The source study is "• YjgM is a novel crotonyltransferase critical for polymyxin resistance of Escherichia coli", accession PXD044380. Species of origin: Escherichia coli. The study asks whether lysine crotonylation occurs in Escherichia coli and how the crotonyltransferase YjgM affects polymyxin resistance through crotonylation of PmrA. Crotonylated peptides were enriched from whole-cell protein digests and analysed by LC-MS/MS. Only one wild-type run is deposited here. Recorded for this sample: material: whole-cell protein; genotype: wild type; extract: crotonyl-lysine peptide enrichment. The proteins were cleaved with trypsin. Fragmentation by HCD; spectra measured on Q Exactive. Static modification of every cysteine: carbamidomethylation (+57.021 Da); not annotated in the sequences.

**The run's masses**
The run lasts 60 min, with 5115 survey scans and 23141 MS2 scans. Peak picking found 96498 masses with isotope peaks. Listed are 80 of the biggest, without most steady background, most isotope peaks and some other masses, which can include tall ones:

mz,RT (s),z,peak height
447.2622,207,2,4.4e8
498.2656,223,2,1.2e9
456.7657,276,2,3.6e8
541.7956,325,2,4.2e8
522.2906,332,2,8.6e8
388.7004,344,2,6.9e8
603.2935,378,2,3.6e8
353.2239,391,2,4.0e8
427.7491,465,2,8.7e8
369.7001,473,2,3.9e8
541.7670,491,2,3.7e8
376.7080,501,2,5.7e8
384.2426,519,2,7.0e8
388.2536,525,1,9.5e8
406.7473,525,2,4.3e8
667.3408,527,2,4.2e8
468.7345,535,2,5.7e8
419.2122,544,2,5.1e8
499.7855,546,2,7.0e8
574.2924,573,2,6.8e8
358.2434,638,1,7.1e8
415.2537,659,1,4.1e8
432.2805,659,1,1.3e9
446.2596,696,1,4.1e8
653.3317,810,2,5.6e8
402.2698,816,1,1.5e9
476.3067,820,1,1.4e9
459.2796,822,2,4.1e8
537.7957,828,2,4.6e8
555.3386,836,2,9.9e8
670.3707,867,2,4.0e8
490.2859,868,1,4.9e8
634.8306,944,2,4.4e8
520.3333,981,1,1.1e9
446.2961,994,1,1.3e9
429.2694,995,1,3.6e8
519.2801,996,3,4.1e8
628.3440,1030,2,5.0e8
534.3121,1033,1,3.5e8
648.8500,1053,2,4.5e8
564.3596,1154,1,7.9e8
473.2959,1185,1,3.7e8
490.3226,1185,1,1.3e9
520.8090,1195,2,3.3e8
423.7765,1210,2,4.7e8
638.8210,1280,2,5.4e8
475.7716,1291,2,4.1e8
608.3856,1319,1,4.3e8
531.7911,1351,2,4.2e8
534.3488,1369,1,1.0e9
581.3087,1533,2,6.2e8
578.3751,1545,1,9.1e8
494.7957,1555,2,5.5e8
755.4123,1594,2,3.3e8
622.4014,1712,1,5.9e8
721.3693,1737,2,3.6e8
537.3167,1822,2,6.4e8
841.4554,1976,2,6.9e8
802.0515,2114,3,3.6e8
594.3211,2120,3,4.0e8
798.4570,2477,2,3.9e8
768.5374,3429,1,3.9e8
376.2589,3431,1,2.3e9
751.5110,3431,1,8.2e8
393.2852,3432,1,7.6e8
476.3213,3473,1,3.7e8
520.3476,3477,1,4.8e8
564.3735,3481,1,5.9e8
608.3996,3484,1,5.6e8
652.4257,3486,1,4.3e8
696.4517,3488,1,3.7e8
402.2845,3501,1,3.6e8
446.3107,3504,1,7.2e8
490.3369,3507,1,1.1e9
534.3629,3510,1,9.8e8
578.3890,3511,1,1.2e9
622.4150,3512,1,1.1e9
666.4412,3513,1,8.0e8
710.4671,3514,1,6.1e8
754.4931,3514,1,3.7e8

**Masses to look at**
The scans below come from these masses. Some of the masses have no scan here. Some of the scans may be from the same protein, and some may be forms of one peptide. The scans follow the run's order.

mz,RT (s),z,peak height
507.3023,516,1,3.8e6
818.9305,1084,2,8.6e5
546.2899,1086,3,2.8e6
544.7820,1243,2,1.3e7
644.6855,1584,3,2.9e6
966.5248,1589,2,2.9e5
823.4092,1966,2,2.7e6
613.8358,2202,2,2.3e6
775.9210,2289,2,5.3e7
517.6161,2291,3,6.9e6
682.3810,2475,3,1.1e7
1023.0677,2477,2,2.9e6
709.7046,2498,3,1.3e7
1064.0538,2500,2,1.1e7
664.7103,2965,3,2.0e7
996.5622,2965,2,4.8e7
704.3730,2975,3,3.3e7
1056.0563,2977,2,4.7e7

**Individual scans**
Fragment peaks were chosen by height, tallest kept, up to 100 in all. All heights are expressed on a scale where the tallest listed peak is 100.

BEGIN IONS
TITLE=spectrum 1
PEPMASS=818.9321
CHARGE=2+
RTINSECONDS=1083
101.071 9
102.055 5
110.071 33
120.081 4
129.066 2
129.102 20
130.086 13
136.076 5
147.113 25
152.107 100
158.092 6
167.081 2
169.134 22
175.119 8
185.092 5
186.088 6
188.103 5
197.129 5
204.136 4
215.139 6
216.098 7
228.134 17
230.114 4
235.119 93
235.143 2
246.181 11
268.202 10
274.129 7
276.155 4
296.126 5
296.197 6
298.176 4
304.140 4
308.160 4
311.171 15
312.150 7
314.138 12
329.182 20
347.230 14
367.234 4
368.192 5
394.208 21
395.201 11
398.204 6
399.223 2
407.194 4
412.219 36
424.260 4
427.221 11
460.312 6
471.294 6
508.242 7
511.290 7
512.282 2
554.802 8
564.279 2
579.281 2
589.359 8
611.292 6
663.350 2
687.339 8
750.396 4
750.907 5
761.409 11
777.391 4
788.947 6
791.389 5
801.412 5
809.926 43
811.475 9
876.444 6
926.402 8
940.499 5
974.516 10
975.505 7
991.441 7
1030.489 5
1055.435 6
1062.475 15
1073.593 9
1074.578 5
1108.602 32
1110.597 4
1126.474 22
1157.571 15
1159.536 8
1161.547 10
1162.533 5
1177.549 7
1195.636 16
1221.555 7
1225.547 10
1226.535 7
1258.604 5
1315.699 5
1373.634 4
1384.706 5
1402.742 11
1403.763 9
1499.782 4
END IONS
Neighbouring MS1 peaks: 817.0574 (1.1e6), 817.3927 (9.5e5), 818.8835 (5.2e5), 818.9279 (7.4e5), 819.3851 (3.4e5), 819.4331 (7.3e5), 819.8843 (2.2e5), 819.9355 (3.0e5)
Explained peaks:
147.113  y1+ +K
246.181  y2+ +V
347.230  y3+ +T
460.312  y4+ +I
589.359  y5+ +E
761.409  y7+ +GD
974.516  y9+ +NV
1073.593  y10+ +V
1315.699  y12+ +EI
1402.742  y13+ +S
1499.782  y14+ +P
750.396  y14++
235.119  b2+ +HP
564.279  b5+ +SEI
663.350  b6+ +V
777.391  b7+ +N
1177.549  b11+
129.102  y1-H2O+
130.086  y1-NH3+
304.140  b3-H2O+
1030.489  b10-H2O+
1159.536  b11-H2O+
687.339  b13-H2O++
809.926  precursor-H2O++
427.221  internal PSEI
102.055  immonium E
110.071  immonium H
Putative peptide: HPSEIVNVGDEITVK 0.99
Protein: Small ribosomal subunit protein bS1 (rpsA, P0AG69)

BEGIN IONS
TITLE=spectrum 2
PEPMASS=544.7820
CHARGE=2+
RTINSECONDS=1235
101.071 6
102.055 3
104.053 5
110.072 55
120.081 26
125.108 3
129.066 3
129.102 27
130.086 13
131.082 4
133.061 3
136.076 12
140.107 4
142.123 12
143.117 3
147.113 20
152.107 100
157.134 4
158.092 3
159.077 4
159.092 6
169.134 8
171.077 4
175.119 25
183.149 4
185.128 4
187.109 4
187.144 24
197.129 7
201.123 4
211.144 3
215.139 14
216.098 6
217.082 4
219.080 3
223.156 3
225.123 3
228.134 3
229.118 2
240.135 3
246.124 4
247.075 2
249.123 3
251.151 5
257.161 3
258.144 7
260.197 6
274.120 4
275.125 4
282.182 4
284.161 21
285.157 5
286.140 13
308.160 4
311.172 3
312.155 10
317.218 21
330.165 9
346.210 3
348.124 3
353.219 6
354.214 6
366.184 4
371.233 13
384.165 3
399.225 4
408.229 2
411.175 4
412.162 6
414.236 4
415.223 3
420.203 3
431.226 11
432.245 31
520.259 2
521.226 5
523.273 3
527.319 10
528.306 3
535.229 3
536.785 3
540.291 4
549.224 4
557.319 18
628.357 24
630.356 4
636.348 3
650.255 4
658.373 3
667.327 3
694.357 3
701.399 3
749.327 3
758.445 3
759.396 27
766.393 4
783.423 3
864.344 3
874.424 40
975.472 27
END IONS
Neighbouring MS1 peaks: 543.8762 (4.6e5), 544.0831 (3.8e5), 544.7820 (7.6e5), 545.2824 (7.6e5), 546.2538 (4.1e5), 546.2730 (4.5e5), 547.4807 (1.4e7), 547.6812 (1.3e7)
Explained peaks:
175.119  y1+ +R
557.319  y3+ +WK[Crotonyl]
628.357  y4+ +A
759.396  y5+ +M
874.424  y6+ +D
975.472  y7+ +T
215.139  b2+ +IT
330.165  b3+ +D
158.092  y1-NH3+
354.214  y2-NH3+
540.291  y3-NH3+
197.129  b2-H2O+
312.155  b3-H2O+
187.144  a2+
348.124  internal TDM
104.053  immonium M
159.092  immonium W
Putative peptide: ITDMAWK[Crotonyl]R 0.90
Protein: Small ribosomal subunit protein bS1 (rpsA, P0AG69)

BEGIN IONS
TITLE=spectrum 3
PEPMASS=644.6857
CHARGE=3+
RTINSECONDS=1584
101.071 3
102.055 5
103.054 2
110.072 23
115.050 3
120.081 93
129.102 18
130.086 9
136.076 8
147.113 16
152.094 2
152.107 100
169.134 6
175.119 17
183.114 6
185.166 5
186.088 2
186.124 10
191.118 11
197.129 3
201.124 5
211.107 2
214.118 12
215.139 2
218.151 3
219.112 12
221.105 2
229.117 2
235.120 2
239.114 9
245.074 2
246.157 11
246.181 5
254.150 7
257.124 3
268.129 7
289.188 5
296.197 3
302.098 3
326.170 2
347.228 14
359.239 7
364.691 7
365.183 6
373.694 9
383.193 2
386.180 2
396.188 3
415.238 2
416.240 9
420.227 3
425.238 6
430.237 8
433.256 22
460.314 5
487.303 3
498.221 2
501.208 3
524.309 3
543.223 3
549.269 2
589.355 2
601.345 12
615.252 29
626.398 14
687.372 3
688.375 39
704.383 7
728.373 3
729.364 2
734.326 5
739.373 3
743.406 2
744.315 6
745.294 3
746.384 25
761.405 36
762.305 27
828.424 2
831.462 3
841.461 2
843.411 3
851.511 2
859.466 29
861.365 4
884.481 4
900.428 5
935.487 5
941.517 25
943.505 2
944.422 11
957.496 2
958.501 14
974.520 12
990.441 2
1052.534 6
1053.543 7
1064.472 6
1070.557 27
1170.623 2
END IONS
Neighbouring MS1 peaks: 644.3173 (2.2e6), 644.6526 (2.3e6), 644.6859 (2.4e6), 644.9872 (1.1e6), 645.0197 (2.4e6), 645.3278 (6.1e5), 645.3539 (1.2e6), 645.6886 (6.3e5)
Relative to scan 1, this peptide measures about 295.19 Da heavier. The peaks in common include scan 1's y1+, y2+, y3+, y4+, y5+, y7+ and y9+. Moved by the same mass: that scan's b5+ to 859.466 (b7+ here).
Explained peaks:
147.113  y1+ +K
246.181  y2+ +V
347.228  y3+ +T
460.314  y4+ +I
589.355  y5+ +E
704.383  y6+ +D
761.405  y7+ +G
974.520  y9+ +NV
296.197  b2+ +VK[Crotonyl]
433.256  b3+ +H
746.384  b6+ +PSE
373.694  b6++
859.466  b7+ +I
430.237  b7++
129.102  y1-H2O+
130.086  y1-NH3+
957.496  y9-NH3+
728.373  b6-H2O+
729.364  b6-NH3+
364.691  b6-H2O++
365.183  b6-NH3++
841.461  b7-H2O+
941.517  b8-NH3+
302.098  internal GDE
102.055  immonium E
110.072  immonium H
Putative peptide: VK[Crotonyl]HPSEIVNVGDEITVK 0.99
Protein: Small ribosomal subunit protein bS1 (rpsA, P0AG69)

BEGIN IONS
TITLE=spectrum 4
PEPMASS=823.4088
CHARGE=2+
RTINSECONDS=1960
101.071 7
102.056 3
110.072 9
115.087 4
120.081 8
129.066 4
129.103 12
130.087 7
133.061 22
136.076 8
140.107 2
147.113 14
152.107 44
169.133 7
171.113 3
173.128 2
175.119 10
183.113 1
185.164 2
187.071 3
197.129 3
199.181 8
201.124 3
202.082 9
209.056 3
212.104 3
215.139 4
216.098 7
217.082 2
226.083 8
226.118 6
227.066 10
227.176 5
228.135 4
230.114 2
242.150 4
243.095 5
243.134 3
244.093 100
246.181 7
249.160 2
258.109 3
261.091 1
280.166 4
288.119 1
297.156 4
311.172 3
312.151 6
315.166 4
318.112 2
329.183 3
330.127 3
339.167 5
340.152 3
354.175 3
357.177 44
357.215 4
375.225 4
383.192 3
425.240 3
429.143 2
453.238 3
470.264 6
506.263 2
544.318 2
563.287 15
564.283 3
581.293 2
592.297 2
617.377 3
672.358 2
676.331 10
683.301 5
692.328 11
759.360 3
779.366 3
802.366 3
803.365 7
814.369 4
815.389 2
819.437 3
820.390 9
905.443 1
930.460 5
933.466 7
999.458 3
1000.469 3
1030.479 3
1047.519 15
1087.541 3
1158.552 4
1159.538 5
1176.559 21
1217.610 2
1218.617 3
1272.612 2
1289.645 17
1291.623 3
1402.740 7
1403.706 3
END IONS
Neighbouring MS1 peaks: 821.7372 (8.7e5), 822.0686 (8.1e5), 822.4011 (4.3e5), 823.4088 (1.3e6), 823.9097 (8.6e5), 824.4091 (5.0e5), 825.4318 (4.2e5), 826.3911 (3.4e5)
Explained peaks:
147.113  y1+ +K
246.181  y2+ +V
375.225  y3+ +E
506.263  y4+ +M
563.287  y5+ +G
692.328  y6+ +E
820.390  y7+ +Q
933.466  y8+ +L
1047.519  y9+ +N
1176.559  y10+ +E
1289.645  y11+ +L
1402.740  y12+ +L
244.093  b2+ +DQ
357.177  b3+ +L
470.264  b4+ +L
129.103  y1-H2O+
130.087  y1-NH3+
357.215  y3-H2O+
803.365  y7-NH3+
1030.479  y9-NH3+
1158.552  y10-H2O+
1159.538  y10-NH3+
1272.612  y11-NH3+
226.083  b2-H2O+
227.066  b2-NH3+
339.167  b3-H2O+
340.152  b3-NH3+
453.238  b4-NH3+
581.293  b5-H2O+
216.098  a2+
329.183  a3+
187.071  internal EG
199.181  internal LL-CO
215.139  internal LE-CO
227.176  internal LL
228.135  internal NL
230.114  internal QE-CO
242.150  internal QL
243.134  internal LE
258.109  internal QE
261.091  internal ME
318.112  internal EGM
101.071  immonium Q
102.056  immonium E
Putative peptide: DQLLENLQEGMEVK 0.99
Protein: Small ribosomal subunit protein bS1 (rpsA, P0AG69)

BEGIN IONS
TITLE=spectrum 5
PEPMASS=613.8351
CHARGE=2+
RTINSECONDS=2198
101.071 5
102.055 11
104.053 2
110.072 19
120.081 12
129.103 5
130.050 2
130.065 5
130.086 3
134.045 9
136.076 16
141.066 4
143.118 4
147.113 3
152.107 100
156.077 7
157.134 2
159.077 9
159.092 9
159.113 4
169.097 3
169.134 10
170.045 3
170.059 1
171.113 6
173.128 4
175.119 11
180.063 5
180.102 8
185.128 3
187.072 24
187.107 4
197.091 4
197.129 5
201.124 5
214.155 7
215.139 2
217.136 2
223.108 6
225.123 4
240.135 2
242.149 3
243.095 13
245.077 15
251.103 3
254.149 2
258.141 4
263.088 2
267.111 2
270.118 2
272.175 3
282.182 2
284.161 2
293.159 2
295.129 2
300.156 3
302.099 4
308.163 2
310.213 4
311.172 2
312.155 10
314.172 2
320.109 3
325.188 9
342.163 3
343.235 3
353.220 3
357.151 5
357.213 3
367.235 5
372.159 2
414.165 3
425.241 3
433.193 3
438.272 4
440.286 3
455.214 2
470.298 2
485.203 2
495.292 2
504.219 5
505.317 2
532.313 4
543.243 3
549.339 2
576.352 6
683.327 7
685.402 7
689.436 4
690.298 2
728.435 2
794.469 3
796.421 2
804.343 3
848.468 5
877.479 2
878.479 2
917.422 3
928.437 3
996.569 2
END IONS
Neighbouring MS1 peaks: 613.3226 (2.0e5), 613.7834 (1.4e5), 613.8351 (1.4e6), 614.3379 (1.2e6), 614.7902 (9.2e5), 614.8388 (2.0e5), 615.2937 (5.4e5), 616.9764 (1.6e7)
Explained peaks:
134.045  y1+ +D
263.088  y2+ +E
320.109  y3+ +G
433.193  y4+ +L
187.107  b2+ +VS
357.213  b4+ +LG
470.298  b5+ +L
245.077  y2-H2O+
302.099  y3-H2O+
543.243  y5-H2O+
169.097  b2-H2O+
282.182  b3-H2O+
159.113  a2+
101.071  immonium Q
102.055  immonium E
Putative peptide: VSLGLK[Crotonyl]QLGED 0.40; none of these 0.60
Protein: Small ribosomal subunit protein bS1 (rpsA, P0AG69), if the peptide is right

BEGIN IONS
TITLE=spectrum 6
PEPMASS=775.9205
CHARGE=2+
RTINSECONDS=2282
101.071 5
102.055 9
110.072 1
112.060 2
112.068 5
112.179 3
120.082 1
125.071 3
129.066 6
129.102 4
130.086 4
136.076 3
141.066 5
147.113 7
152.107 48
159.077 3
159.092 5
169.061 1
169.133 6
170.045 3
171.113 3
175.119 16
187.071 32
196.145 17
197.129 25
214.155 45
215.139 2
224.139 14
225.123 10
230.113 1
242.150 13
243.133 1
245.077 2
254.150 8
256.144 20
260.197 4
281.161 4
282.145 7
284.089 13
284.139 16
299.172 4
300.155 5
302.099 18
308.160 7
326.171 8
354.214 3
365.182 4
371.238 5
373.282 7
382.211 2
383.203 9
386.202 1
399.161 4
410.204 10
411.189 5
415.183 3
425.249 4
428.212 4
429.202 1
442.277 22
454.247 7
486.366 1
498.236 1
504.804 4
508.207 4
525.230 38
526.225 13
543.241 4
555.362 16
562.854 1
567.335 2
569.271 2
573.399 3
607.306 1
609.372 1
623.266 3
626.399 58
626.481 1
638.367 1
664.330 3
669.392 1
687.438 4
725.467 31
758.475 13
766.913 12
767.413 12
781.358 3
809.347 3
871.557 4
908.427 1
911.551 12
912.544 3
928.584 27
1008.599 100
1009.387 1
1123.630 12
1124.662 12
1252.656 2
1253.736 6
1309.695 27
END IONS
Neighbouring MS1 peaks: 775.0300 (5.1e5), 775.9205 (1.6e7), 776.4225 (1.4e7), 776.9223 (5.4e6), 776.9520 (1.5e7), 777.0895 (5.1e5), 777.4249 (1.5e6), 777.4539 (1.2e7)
Explained peaks:
175.119  y1+ +R
371.238  y2+ +K[Crotonyl]
442.277  y3+ +A
555.362  y4+ +I
626.399  y5+ +A
725.467  y6+ +V
911.551  y7+ +W
1008.599  y8+ +P
504.804  y8++
1123.630  y9+ +D
1309.695  y11+ +GE
242.150  b2+ +QL
299.172  b3+ +G
428.212  b4+ +E
543.241  b5+ +D
354.214  y2-NH3+
425.249  y3-NH3+
609.372  y5-NH3+
224.139  b2-H2O+
225.123  b2-NH3+
281.161  b3-H2O+
282.145  b3-NH3+
410.204  b4-H2O+
411.189  b4-NH3+
525.230  b5-H2O+
623.266  b6-NH3+
809.347  b7-NH3+
101.071  a1+
214.155  a2+
766.913  precursor-H2O++
767.413  precursor-NH3++
159.077  internal GE-CO
169.061  internal GE-H2O
171.113  internal LG
187.071  internal GE
245.077  internal ED
256.144  internal PW-CO
284.089  internal GED-H2O
284.139  internal PW
300.155  internal LGE
302.099  internal GED
415.183  internal LGED
454.247  internal PWVA
498.236  internal DPWV
638.367  internal PWVAIA
102.055  immonium E
159.092  immonium W
Putative peptide: QLGEDPWVAIAK[Crotonyl]R 0.99
Protein: Small ribosomal subunit protein bS1 (rpsA, P0AG69)

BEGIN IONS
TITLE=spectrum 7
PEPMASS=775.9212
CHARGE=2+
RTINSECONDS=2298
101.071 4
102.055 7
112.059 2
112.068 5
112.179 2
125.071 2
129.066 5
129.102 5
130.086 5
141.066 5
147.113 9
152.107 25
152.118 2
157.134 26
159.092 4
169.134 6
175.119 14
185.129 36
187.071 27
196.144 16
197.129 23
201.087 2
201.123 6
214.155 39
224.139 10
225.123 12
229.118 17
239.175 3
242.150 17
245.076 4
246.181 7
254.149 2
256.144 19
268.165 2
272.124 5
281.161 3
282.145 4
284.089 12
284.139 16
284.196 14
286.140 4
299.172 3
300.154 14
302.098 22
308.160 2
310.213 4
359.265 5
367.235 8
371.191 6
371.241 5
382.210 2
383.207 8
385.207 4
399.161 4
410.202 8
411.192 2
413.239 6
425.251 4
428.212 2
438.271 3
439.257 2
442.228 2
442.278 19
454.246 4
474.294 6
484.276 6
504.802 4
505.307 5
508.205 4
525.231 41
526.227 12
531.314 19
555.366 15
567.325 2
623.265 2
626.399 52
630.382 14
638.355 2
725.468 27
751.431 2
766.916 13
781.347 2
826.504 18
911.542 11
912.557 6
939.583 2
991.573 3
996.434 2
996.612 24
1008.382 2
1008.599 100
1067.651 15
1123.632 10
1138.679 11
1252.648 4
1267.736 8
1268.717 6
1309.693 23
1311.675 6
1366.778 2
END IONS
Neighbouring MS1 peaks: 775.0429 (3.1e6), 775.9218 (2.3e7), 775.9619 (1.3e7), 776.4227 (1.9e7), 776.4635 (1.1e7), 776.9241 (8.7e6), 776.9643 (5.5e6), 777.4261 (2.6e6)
The same precursor as scan 6 and at about the same time. Shared peaks include scan 6's y4+, y5+, y6+, y7+, y8+, y8++, y9+ and y11+.
Explained peaks:
175.119  y1+ +R
371.241  y2+ +K[Crotonyl]
442.278  y3+ +A
555.366  y4+ +I
626.399  y5+ +A
725.468  y6+ +V
911.542  y7+ +W
1008.599  y8+ +P
504.802  y8++
1123.632  y9+ +D
1309.693  y11+ +GE
242.150  b2+ +QL
299.172  b3+ +G
428.212  b4+ +E
425.251  y3-NH3+
991.573  y8-NH3+
224.139  b2-H2O+
225.123  b2-NH3+
281.161  b3-H2O+
282.145  b3-NH3+
410.202  b4-H2O+
411.192  b4-NH3+
525.231  b5-H2O+
623.265  b6-NH3+
101.071  a1+
214.155  a2+
766.916  precursor-H2O++
157.134  internal AI-CO
185.129  internal AI
187.071  internal GE
245.076  internal ED
256.144  internal PW-CO
268.165  internal AK[Crotonyl]
284.089  internal GED-H2O
284.139  internal PW
284.196  internal VAI
300.154  internal LGE
302.098  internal GED
383.207  internal PWV
454.246  internal PWVA
102.055  immonium E
159.092  immonium W
Putative peptide: QLGEDPWVAIAK[Crotonyl]R 0.99
Protein: Small ribosomal subunit protein bS1 (rpsA, P0AG69)

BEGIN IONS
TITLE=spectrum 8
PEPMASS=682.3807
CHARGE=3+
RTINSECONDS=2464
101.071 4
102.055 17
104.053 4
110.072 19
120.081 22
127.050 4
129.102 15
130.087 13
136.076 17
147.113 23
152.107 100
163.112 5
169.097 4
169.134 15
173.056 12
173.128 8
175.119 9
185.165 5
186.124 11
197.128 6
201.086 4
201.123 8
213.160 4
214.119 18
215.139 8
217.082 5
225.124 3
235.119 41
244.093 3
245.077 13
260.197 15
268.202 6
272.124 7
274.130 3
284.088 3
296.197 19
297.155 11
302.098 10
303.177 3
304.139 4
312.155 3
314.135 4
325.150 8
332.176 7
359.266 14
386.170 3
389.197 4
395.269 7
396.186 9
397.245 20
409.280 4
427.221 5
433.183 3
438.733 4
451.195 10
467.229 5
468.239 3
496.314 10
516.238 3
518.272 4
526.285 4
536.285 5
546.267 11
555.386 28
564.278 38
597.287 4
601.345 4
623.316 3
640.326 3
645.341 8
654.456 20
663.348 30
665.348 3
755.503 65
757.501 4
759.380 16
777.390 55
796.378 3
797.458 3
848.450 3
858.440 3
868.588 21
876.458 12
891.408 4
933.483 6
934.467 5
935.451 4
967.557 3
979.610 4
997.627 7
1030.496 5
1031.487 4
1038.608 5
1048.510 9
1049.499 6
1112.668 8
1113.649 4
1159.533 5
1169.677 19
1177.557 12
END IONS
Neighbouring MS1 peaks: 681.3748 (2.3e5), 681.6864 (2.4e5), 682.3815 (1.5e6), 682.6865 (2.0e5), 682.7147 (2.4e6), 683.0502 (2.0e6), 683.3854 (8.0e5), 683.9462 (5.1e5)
Against scan 1, this peptide measures about 408.27 Da heavier. Shared peaks include that scan's b2+, b5+, b6+, b7+, b11+ and y1+. Moved by the same mass: scan 1's y2+ to 654.456 (y5+ here), y3+ to 755.503 (y6+ here), y4+ to 868.588 (y7+ here), y5+ to 997.627 (y8+ here), y7+ to 1169.677 (y10+ here).
Explained peaks:
147.113  y1+ +K
260.197  y2+ +L
359.266  y3+ +V
555.386  y4+ +K[Crotonyl]
654.456  y5+ +V
755.503  y6+ +T
868.588  y7+ +I
997.627  y8+ +E
1112.668  y9+ +D
1169.677  y10+ +G
235.119  b2+ +HP
451.195  b4+ +SE
564.278  b5+ +I
663.348  b6+ +V
332.176  b6++
777.390  b7+ +N
389.197  b7++
876.458  b8+ +V
438.733  b8++
933.483  b9+ +G
1048.510  b10+ +D
1177.557  b11+ +E
129.102  y1-H2O+
130.087  y1-NH3+
304.139  b3-H2O+
433.183  b4-H2O+
546.267  b5-H2O+
645.341  b6-H2O+
759.380  b7-H2O+
858.440  b8-H2O+
1030.496  b10-H2O+
1031.487  b10-NH3+
1159.533  b11-H2O+
536.285  a5+
173.056  internal GD
173.128  internal TV-CO
185.165  internal IV-CO
186.124  internal VN-CO
197.128  internal IT-H2O
201.123  internal TV
213.160  internal IV
214.119  internal VN
215.139  internal IT
217.082  internal SE
245.077  internal DE
268.202  internal VK[Crotonyl]-CO
272.124  internal VGD
284.088  internal GDE-H2O
296.197  internal VK[Crotonyl]
302.098  internal GDE
314.135  internal PSE
386.170  internal NVGD
395.269  internal VK[Crotonyl]V
397.245  internal TVK[Crotonyl]
409.280  internal K[Crotonyl]VL
427.221  internal PSEI
496.314  internal TVK[Crotonyl]V
526.285  internal PSEIV
102.055  immonium E
110.072  immonium H
Putative peptide: HPSEIVNVGDEITVK[Crotonyl]VLK 0.99
Protein: Small ribosomal subunit protein bS1 (rpsA, P0AG69)

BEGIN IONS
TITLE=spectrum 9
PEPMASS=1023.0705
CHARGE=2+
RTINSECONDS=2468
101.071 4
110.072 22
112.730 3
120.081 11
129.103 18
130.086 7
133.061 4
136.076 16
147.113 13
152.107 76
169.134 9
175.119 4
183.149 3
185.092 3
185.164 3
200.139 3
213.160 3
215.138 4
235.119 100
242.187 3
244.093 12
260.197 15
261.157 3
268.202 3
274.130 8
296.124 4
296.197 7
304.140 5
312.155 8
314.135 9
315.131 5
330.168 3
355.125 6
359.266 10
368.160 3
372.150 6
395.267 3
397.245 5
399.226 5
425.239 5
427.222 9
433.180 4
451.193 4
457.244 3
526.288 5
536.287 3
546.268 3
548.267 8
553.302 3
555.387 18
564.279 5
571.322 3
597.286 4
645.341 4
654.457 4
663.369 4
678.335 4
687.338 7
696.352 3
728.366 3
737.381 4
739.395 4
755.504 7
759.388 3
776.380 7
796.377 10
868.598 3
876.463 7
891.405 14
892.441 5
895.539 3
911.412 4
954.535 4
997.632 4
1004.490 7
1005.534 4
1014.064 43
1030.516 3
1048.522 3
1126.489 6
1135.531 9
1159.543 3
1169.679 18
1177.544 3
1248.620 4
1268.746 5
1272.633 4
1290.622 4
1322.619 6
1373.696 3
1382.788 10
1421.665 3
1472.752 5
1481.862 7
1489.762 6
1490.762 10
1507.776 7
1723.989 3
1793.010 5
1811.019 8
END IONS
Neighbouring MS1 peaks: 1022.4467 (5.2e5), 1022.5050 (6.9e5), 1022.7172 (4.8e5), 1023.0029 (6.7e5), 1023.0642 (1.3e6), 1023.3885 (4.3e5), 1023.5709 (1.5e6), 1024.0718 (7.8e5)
The same neutral mass as scan 8, at another charge and at about the same time. Shared peaks include scan 8's y1+, y2+, y3+, y4+, y5+, y6+, y8+ and y10+.
Explained peaks:
147.113  y1+ +K
260.197  y2+ +L
359.266  y3+ +V
555.387  y4+ +K[Crotonyl]
654.457  y5+ +V
755.504  y6+ +T
997.632  y8+ +EI
1169.679  y10+ +GD
1268.746  y11+ +V
1382.788  y12+ +N
1481.862  y13+ +V
1723.989  y15+ +EI
1811.019  y16+ +S
954.535  y17++ +P
235.119  b2+ +HP
451.193  b4+ +SE
564.279  b5+ +I
876.463  b8+ +VNV
1177.544  b11+ +GDE
1290.622  b12+ +I
696.352  b13++ +T
1490.762  b14+ +V
129.103  y1-H2O+
130.086  y1-NH3+
242.187  y2-H2O+
1793.010  y16-H2O+
304.140  b3-H2O+
433.180  b4-H2O+
546.268  b5-H2O+
645.341  b6-H2O+
1159.543  b11-H2O+
1272.633  b12-H2O+
687.338  b13-H2O++
1472.752  b14-H2O+
536.287  a5+
1014.064  precursor-H2O++
185.092  internal PS
185.164  internal IV-CO
213.160  internal IV
215.138  internal IT
268.202  internal VK[Crotonyl]-CO
296.124  internal PSE-H2O
296.197  internal VK[Crotonyl]
312.155  internal SEI-H2O
314.135  internal PSE
330.168  internal SEI
395.267  internal VK[Crotonyl]V
397.245  internal TVK[Crotonyl]
427.222  internal PSEI
526.288  internal PSEIV
110.072  immonium H
Putative peptide: HPSEIVNVGDEITVK[Crotonyl]VLK 0.99
Protein: Small ribosomal subunit protein bS1 (rpsA, P0AG69)

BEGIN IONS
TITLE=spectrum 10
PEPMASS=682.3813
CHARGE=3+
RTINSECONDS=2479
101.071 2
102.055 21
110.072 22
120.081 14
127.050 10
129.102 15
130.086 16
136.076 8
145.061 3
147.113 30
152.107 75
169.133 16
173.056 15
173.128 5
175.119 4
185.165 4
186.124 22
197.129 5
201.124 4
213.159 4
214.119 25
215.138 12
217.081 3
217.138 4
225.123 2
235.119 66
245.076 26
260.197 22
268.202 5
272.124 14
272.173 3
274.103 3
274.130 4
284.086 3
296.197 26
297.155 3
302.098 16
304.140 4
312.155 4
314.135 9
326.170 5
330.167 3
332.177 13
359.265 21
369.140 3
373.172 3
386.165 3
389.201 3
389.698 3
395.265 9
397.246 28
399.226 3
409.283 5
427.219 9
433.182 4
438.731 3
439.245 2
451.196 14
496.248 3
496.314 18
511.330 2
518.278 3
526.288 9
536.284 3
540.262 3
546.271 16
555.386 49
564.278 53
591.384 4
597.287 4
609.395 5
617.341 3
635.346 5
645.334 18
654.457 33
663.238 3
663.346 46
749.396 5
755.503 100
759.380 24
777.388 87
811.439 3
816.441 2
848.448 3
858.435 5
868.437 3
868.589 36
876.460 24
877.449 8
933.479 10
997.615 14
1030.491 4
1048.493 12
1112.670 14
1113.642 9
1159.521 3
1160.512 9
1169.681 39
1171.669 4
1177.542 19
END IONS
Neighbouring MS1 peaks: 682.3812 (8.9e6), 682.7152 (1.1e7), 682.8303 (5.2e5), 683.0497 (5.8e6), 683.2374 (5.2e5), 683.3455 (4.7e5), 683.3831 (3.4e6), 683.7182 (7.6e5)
Same precursor as scan 8 and at about the same time. Recurring here: scan 8's y2+, y3+, y4+, y5+, y6+, y7+, y9+ and y10+.
Explained peaks:
147.113  y1+ +K
260.197  y2+ +L
359.265  y3+ +V
555.386  y4+ +K[Crotonyl]
654.457  y5+ +V
755.503  y6+ +T
868.589  y7+ +I
1112.670  y9+ +DE
1169.681  y10+ +G
235.119  b2+ +HP
451.196  b4+ +SE
564.278  b5+ +I
663.346  b6+ +V
332.177  b6++
777.388  b7+ +N
389.201  b7++
876.460  b8+ +V
438.731  b8++
933.479  b9+ +G
1177.542  b11+ +DE
129.102  y1-H2O+
130.086  y1-NH3+
304.140  b3-H2O+
433.182  b4-H2O+
546.271  b5-H2O+
645.334  b6-H2O+
759.380  b7-H2O+
1030.491  b10-H2O+
1160.512  b11-NH3+
536.284  a5+
749.396  a7+
145.061  internal GD-CO
173.056  internal GD
173.128  internal TV-CO
185.165  internal IV-CO
186.124  internal VN-CO
197.129  internal IT-H2O
201.124  internal TV
213.159  internal IV
214.119  internal VN
215.138  internal IT
217.081  internal SE
245.076  internal DE
268.202  internal VK[Crotonyl]-CO
272.124  internal VGD
284.086  internal GDE-H2O
296.197  internal VK[Crotonyl]
302.098  internal GDE
312.155  internal SEI-H2O
314.135  internal PSE
330.167  internal SEI
386.165  internal NVGD
395.265  internal VK[Crotonyl]V
397.246  internal TVK[Crotonyl]
409.283  internal K[Crotonyl]VL
427.219  internal PSEI
496.314  internal TVK[Crotonyl]V
526.288  internal PSEIV
102.055  immonium E
110.072  immonium H
Putative peptide: HPSEIVNVGDEITVK[Crotonyl]VLK 0.99
Protein: Small ribosomal subunit protein bS1 (rpsA, P0AG69)

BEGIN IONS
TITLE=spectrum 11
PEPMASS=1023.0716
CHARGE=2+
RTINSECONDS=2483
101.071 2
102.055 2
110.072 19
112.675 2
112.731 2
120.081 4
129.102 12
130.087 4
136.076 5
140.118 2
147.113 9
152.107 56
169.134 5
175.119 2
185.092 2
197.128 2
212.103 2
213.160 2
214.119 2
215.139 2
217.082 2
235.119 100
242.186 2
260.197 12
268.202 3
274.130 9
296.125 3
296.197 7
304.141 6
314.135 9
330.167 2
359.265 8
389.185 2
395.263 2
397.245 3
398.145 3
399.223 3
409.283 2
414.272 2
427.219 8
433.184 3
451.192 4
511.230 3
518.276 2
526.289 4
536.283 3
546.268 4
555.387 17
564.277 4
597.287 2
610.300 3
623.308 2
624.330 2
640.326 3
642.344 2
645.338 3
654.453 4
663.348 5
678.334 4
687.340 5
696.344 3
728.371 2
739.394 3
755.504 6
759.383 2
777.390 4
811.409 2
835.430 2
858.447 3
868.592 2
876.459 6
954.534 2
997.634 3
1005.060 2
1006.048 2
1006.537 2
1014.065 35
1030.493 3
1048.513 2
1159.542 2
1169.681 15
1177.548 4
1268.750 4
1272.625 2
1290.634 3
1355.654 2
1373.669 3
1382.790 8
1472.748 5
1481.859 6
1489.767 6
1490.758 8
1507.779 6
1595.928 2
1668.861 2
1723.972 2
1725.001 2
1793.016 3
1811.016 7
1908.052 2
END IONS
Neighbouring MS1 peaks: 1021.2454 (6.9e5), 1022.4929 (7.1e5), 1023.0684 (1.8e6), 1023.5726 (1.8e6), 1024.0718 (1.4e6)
Same precursor as scan 9 and at about the same time. Recurring here: that scan's y8+, y10+, y11+, y12+, y13+, y15+, y16+ and y17++.
Explained peaks:
147.113  y1+ +K
260.197  y2+ +L
359.265  y3+ +V
555.387  y4+ +K[Crotonyl]
654.453  y5+ +V
755.504  y6+ +T
868.592  y7+ +I
997.634  y8+ +E
1169.681  y10+ +GD
1268.750  y11+ +V
1382.790  y12+ +N
1481.859  y13+ +V
1723.972  y15+ +EI
1811.016  y16+ +S
954.534  y17++ +P
235.119  b2+ +HP
451.192  b4+ +SE
564.277  b5+ +I
663.348  b6+ +V
777.390  b7+ +N
876.459  b8+ +V
1048.513  b10+ +GD
1177.548  b11+ +E
1290.634  b12+ +I
696.344  b13++ +T
1490.758  b14+ +V
129.102  y1-H2O+
130.087  y1-NH3+
242.186  y2-H2O+
1793.016  y16-H2O+
304.141  b3-H2O+
433.184  b4-H2O+
546.268  b5-H2O+
645.338  b6-H2O+
759.383  b7-H2O+
858.447  b8-H2O+
1030.493  b10-H2O+
1159.542  b11-H2O+
1272.625  b12-H2O+
1373.669  b13-H2O+
687.340  b13-H2O++
1472.748  b14-H2O+
1668.861  b15-H2O+
835.430  b15-NH3++
536.283  a5+
1014.065  precursor-H2O++
185.092  internal PS
197.128  internal IT-H2O
213.160  internal IV
214.119  internal VN
215.139  internal IT
217.082  internal SE
268.202  internal VK[Crotonyl]-CO
296.125  internal PSE-H2O
296.197  internal VK[Crotonyl]
314.135  internal PSE
330.167  internal SEI
395.263  internal VK[Crotonyl]V
397.245  internal TVK[Crotonyl]
409.283  internal K[Crotonyl]VL
427.219  internal PSEI
526.289  internal PSEIV
102.055  immonium E
110.072  immonium H
Putative peptide: HPSEIVNVGDEITVK[Crotonyl]VLK 0.99
Protein: Small ribosomal subunit protein bS1 (rpsA, P0AG69)

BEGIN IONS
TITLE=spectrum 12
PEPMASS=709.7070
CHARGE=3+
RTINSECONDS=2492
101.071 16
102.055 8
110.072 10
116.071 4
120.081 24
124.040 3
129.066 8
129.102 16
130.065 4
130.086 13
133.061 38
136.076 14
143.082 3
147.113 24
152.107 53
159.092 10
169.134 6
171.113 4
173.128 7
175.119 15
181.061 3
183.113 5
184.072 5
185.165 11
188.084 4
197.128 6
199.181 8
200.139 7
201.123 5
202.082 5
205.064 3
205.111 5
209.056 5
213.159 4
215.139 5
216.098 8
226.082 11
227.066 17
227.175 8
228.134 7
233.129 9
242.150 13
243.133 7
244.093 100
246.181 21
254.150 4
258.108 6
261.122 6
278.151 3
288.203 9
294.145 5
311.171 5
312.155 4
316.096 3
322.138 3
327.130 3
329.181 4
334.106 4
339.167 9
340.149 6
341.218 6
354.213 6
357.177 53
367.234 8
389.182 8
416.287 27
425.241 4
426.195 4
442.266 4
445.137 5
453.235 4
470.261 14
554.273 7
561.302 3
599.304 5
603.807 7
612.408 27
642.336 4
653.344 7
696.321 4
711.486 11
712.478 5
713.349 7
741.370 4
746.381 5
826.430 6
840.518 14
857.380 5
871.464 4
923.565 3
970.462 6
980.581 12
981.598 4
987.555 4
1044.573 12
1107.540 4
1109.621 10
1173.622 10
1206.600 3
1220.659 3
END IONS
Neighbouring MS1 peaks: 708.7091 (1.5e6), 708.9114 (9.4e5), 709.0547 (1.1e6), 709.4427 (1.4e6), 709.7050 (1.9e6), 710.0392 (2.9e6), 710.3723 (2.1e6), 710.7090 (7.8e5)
Against scan 4, the neutral mass is about 481.30 Da heavier. The peaks in common include that scan's b2+, b3+, b4+, y1+ and y2+. Moved by the same mass: scan 4's y4+ to 987.555 (y8+ here), y5+ to 1044.573 (y9+ here), y6+ to 1173.622 (y10+ here).
Explained peaks:
147.113  y1+ +K
246.181  y2+ +V
416.287  y4+ +GI
612.408  y5+ +K[Crotonyl]
840.518  y7+ +EV
987.555  y8+ +M[Oxidation]
1044.573  y9+ +G
1173.622  y10+ +E
244.093  b2+ +DQ
357.177  b3+ +L
470.261  b4+ +L
599.304  b5+ +E
713.349  b6+ +N
826.430  b7+ +L
129.102  y1-H2O+
130.086  y1-NH3+
980.581  y9-CH4SO+
1109.621  y10-CH4SO+
642.336  y11-H2O++
226.082  b2-H2O+
227.066  b2-NH3+
339.167  b3-H2O+
340.149  b3-NH3+
453.235  b4-NH3+
696.321  b6-NH3+
216.098  a2+
329.181  a3+
442.266  a4+
171.113  internal GI
185.165  internal IV-CO
199.181  internal LL-CO
200.139  internal NL-CO
205.064  internal GM[Oxidation]
213.159  internal IV
215.139  internal LE-CO
227.175  internal LL
228.134  internal NL
242.150  internal QL
243.133  internal LE
254.150  internal K[Crotonyl]G
258.108  internal QE
316.096  internal EGM[Oxidation]-H2O
334.106  internal EGM[Oxidation]
367.234  internal K[Crotonyl]GI
425.241  internal EVK[Crotonyl]
101.071  immonium Q
102.055  immonium E
Putative peptide: DQLLENLQEGM[Oxidation]EVK[Crotonyl]GIVK 0.99
Protein: Small ribosomal subunit protein bS1 (rpsA, P0AG69)

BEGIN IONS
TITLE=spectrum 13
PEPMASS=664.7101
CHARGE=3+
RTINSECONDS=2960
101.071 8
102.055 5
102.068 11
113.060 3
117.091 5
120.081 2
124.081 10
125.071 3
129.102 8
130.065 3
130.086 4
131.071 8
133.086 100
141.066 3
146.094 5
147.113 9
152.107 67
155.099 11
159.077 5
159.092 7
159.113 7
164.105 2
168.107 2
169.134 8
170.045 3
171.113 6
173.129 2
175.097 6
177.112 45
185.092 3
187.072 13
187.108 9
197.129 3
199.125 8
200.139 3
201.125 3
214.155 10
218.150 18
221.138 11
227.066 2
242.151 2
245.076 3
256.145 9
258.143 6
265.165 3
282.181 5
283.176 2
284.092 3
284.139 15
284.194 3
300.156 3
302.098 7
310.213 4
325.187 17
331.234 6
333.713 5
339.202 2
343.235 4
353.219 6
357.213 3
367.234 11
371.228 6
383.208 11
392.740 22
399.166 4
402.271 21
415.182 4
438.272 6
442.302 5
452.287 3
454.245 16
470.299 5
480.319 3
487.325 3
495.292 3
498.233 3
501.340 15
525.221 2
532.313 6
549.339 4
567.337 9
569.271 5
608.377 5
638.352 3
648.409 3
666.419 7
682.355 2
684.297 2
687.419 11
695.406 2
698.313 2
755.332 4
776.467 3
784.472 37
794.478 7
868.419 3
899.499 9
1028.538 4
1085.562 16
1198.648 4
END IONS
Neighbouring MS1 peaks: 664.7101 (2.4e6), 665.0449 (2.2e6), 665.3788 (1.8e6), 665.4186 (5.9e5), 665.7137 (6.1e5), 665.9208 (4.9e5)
Explained peaks:
147.113  y1+ +K
218.150  y2+ +A
331.234  y3+ +I
402.271  y4+ +A
501.340  y5+ +V
687.419  y6+ +W
784.472  y7+ +P
392.740  y7++
899.499  y8+ +D
1028.538  y9+ +E
1085.562  y10+ +G
1198.648  y11+ +L
187.108  b2+ +VS
357.213  b4+ +LG
470.299  b5+ +L
666.419  b6+ +K[Crotonyl]
333.713  b6++
794.478  b7+ +Q
129.102  y1-H2O+
130.086  y1-NH3+
200.139  y2-H2O+
201.125  y2-NH3+
282.181  b3-H2O+
339.202  b4-H2O+
452.287  b5-H2O+
648.409  b6-H2O+
776.467  b7-H2O+
159.113  a2+
442.302  a5+
258.143  internal SLG
300.156  internal LGE
302.098  internal GED
367.234  internal GLK[Crotonyl]
371.228  internal SLGL
383.208  internal PWV
399.166  internal DPW
415.182  internal LGED
438.272  internal LK[Crotonyl]Q
454.245  internal PWVA
480.319  internal LGLK[Crotonyl]
495.292  internal GLK[Crotonyl]Q
498.233  internal DPWV
101.071  immonium Q
102.055  immonium E
159.092  immonium W
Putative peptide: VSLGLK[Crotonyl]QLGEDPWVAIAK 0.99
Protein: Small ribosomal subunit protein bS1 (rpsA, P0AG69)

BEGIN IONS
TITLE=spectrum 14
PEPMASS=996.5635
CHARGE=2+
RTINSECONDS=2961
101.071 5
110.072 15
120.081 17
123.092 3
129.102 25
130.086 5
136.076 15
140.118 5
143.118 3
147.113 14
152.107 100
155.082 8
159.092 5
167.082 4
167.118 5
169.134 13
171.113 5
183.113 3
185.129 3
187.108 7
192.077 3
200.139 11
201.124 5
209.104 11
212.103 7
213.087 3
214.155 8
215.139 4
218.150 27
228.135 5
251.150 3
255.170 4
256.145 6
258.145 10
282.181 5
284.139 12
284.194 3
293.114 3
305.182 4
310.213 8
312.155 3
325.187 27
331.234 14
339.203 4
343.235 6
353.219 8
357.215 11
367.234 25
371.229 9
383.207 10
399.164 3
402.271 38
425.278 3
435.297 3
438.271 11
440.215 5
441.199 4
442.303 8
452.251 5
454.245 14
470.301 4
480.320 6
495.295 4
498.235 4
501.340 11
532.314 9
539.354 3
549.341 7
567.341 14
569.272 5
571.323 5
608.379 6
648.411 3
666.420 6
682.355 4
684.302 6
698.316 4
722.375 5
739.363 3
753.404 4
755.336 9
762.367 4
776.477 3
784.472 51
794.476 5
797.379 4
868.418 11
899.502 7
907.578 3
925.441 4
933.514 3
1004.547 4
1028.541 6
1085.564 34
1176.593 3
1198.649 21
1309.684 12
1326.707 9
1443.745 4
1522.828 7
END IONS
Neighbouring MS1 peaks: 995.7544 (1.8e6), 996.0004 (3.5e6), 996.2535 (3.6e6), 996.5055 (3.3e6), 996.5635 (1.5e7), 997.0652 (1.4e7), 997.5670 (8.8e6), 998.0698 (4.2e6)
The same neutral mass as scan 13, at another charge and at about the same time. The peaks in common include scan 13's y3+, y4+, y5+, y7+, y8+, y9+, y10+ and y11+.
Explained peaks:
147.113  y1+ +K
218.150  y2+ +A
331.234  y3+ +I
402.271  y4+ +A
501.340  y5+ +V
784.472  y7+ +PW
899.502  y8+ +D
1028.541  y9+ +E
1085.564  y10+ +G
1198.649  y11+ +L
1326.707  y12+ +Q
1522.828  y13+ +K[Crotonyl]
187.108  b2+ +VS
357.215  b4+ +LG
470.301  b5+ +L
666.420  b6+ +K[Crotonyl]
794.476  b7+ +Q
129.102  y1-H2O+
130.086  y1-NH3+
200.139  y2-H2O+
201.124  y2-NH3+
1309.684  y12-NH3+
753.404  y13-NH3++
282.181  b3-H2O+
339.203  b4-H2O+
648.411  b6-H2O+
442.303  a5+
258.145  internal SLG
367.234  internal GLK[Crotonyl]
371.229  internal SLGL
383.207  internal PWV
399.164  internal DPW
438.271  internal LK[Crotonyl]Q
454.245  internal PWVA
480.320  internal LGLK[Crotonyl]
495.295  internal GLK[Crotonyl]Q
498.235  internal DPWV
101.071  immonium Q
159.092  immonium W
Putative peptide: VSLGLK[Crotonyl]QLGEDPWVAIAK 0.99
Protein: Small ribosomal subunit protein bS1 (rpsA, P0AG69)

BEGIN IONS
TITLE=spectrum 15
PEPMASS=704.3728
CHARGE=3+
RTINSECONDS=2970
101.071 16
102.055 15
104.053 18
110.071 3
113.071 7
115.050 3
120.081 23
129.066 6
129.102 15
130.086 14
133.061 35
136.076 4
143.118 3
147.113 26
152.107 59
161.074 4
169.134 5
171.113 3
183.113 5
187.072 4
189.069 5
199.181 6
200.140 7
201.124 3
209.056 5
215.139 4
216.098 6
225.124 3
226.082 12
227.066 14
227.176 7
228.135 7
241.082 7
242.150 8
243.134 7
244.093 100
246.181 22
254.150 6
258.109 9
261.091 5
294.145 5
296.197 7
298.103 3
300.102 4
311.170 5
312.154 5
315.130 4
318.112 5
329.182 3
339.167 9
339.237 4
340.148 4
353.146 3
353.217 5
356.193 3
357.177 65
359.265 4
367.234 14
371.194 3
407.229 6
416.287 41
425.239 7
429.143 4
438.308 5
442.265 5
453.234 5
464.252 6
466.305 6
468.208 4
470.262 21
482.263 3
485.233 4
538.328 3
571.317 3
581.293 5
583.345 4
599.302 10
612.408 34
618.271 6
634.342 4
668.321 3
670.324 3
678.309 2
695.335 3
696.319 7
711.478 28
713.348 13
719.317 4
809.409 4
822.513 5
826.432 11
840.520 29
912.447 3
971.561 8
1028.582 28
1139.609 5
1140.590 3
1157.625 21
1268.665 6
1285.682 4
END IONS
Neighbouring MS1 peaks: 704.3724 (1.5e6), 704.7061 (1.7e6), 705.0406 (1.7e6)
Compared with scan 12, the neutral mass is about 16.00 Da lighter. Shared peaks include that scan's b5+, b6+, b7+, y1+, y2+, y4+, y5+ and y7+. Moved by the same mass: scan 12's y8+ to 971.561, y9+ to 1028.582, y10+ to 1157.625.
Explained peaks:
147.113  y1+ +K
246.181  y2+ +V
359.265  y3+ +I
416.287  y4+ +G
612.408  y5+ +K[Crotonyl]
711.478  y6+ +V
840.520  y7+ +E
971.561  y8+ +M
1028.582  y9+ +G
1157.625  y10+ +E
1285.682  y11+ +Q
244.093  b2+ +DQ
357.177  b3+ +L
470.262  b4+ +L
599.302  b5+ +E
713.348  b6+ +N
826.432  b7+ +L
129.102  y1-H2O+
130.086  y1-NH3+
822.513  y7-H2O+
1139.609  y10-H2O+
1140.590  y10-NH3+
1268.665  y11-NH3+
634.342  y11-H2O++
226.082  b2-H2O+
227.066  b2-NH3+
339.167  b3-H2O+
340.148  b3-NH3+
453.234  b4-NH3+
581.293  b5-H2O+
695.335  b6-H2O+
696.319  b6-NH3+
809.409  b7-NH3+
216.098  a2+
329.182  a3+
442.265  a4+
143.118  internal GI-CO
161.074  internal GM-CO
171.113  internal GI
187.072  internal EG
189.069  internal GM
199.181  internal LL-CO
200.140  internal NL-CO
215.139  internal LE-CO
225.124  internal LE-H2O
227.176  internal LL
228.135  internal NL
242.150  internal QL
243.134  internal LE
254.150  internal K[Crotonyl]G
258.109  internal QE
261.091  internal ME
296.197  internal VK[Crotonyl]
300.102  internal EGM-H2O
315.130  internal QEG
318.112  internal EGM
353.217  internal VK[Crotonyl]G
356.193  internal NLQ
367.234  internal K[Crotonyl]GI
371.194  internal LQE
407.229  internal EVK[Crotonyl]-H2O
425.239  internal EVK[Crotonyl]
466.305  internal VK[Crotonyl]GI
482.263  internal EVK[Crotonyl]G
485.233  internal ENLQ
101.071  immonium Q
102.055  immonium E
104.053  immonium M
Putative peptide: DQLLENLQEGMEVK[Crotonyl]GIVK 0.99
Protein: Small ribosomal subunit protein bS1 (rpsA, P0AG69)

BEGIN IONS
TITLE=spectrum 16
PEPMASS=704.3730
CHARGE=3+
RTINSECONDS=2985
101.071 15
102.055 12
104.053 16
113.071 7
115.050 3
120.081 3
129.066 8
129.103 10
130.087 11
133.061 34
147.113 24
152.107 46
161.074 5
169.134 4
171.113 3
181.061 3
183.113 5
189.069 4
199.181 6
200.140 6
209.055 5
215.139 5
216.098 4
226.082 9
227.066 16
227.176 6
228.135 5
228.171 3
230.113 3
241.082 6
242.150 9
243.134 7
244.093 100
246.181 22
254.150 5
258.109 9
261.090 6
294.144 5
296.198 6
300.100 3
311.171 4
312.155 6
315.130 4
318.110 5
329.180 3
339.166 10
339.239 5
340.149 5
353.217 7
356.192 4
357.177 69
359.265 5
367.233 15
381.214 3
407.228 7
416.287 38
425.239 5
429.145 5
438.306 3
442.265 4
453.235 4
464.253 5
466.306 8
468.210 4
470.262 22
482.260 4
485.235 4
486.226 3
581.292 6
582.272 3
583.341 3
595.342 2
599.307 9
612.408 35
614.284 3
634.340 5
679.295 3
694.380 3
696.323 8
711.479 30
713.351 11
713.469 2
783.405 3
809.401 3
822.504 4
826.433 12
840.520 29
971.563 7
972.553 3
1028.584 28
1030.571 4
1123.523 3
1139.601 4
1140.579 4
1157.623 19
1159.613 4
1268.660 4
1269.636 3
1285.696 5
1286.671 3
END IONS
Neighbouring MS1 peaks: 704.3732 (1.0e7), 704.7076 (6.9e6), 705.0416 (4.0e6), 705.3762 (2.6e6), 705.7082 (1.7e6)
Same precursor as scan 15 and at about the same time. The peaks in common include scan 15's y3+, y4+, y5+, y6+, y7+, y8+, y9+ and y10+.
Explained peaks:
147.113  y1+ +K
246.181  y2+ +V
359.265  y3+ +I
416.287  y4+ +G
612.408  y5+ +K[Crotonyl]
711.479  y6+ +V
840.520  y7+ +E
971.563  y8+ +M
1028.584  y9+ +G
1157.623  y10+ +E
244.093  b2+ +DQ
357.177  b3+ +L
470.262  b4+ +L
599.307  b5+ +E
713.351  b6+ +N
826.433  b7+ +L
129.103  y1-H2O+
130.087  y1-NH3+
228.171  y2-H2O+
822.504  y7-H2O+
1268.660  y11-NH3+
634.340  y11-H2O++
226.082  b2-H2O+
227.066  b2-NH3+
339.166  b3-H2O+
340.149  b3-NH3+
453.235  b4-NH3+
581.292  b5-H2O+
582.272  b5-NH3+
696.323  b6-NH3+
809.401  b7-NH3+
1123.523  b10-NH3+
216.098  a2+
329.180  a3+
442.265  a4+
161.074  internal GM-CO
171.113  internal GI
189.069  internal GM
199.181  internal LL-CO
200.140  internal NL-CO
215.139  internal LE-CO
227.176  internal LL
228.135  internal NL
230.113  internal QE-CO
242.150  internal QL
243.134  internal LE
254.150  internal K[Crotonyl]G
258.109  internal QE
261.090  internal ME
296.198  internal VK[Crotonyl]
300.100  internal EGM-H2O
315.130  internal QEG
318.110  internal EGM
353.217  internal VK[Crotonyl]G
356.192  internal NLQ
367.233  internal K[Crotonyl]GI
407.228  internal EVK[Crotonyl]-H2O
425.239  internal EVK[Crotonyl]
466.306  internal VK[Crotonyl]GI
482.260  internal EVK[Crotonyl]G
485.235  internal ENLQ
101.071  immonium Q
102.055  immonium E
104.053  immonium M
Putative peptide: DQLLENLQEGMEVK[Crotonyl]GIVK 0.99
Protein: Small ribosomal subunit protein bS1 (rpsA, P0AG69)

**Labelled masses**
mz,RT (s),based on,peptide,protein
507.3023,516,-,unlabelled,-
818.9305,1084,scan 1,HPSEIVNVGDEITVK,rpsA
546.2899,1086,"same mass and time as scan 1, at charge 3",HPSEIVNVGDEITVK,rpsA
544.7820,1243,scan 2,ITDMAWK[Crotonyl]R,rpsA
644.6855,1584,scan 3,VK[Crotonyl]HPSEIVNVGDEITVK,rpsA
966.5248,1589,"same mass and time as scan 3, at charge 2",VK[Crotonyl]HPSEIVNVGDEITVK,rpsA
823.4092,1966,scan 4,DQLLENLQEGMEVK,rpsA
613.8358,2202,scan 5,VSLGLK[Crotonyl]QLGED (only a guess),"rpsA, if the peptide is right"
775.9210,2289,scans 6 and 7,QLGEDPWVAIAK[Crotonyl]R,rpsA
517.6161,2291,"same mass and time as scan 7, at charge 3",QLGEDPWVAIAK[Crotonyl]R,rpsA
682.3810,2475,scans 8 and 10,HPSEIVNVGDEITVK[Crotonyl]VLK,rpsA
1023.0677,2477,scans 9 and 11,HPSEIVNVGDEITVK[Crotonyl]VLK,rpsA
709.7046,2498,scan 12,DQLLENLQEGM[Oxidation]EVK[Crotonyl]GIVK,rpsA
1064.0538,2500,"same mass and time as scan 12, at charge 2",DQLLENLQEGM[Oxidation]EVK[Crotonyl]GIVK,rpsA
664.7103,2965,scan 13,VSLGLK[Crotonyl]QLGEDPWVAIAK,rpsA
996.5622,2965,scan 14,VSLGLK[Crotonyl]QLGEDPWVAIAK,rpsA
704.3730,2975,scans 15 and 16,DQLLENLQEGMEVK[Crotonyl]GIVK,rpsA
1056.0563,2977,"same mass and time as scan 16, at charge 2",DQLLENLQEGMEVK[Crotonyl]GIVK,rpsA

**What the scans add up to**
- Scans 1, 2, 3, 4, 6, 7, 8, 9, 10, 11, 12, 13, 14, 15 and 16: 8 peptides of Small ribosomal subunit protein bS1 (rpsA, P0AG69). These scans cover residues 183-200, 220-247 and 255-273 of its 557 residues. Scan 5 may belong here too.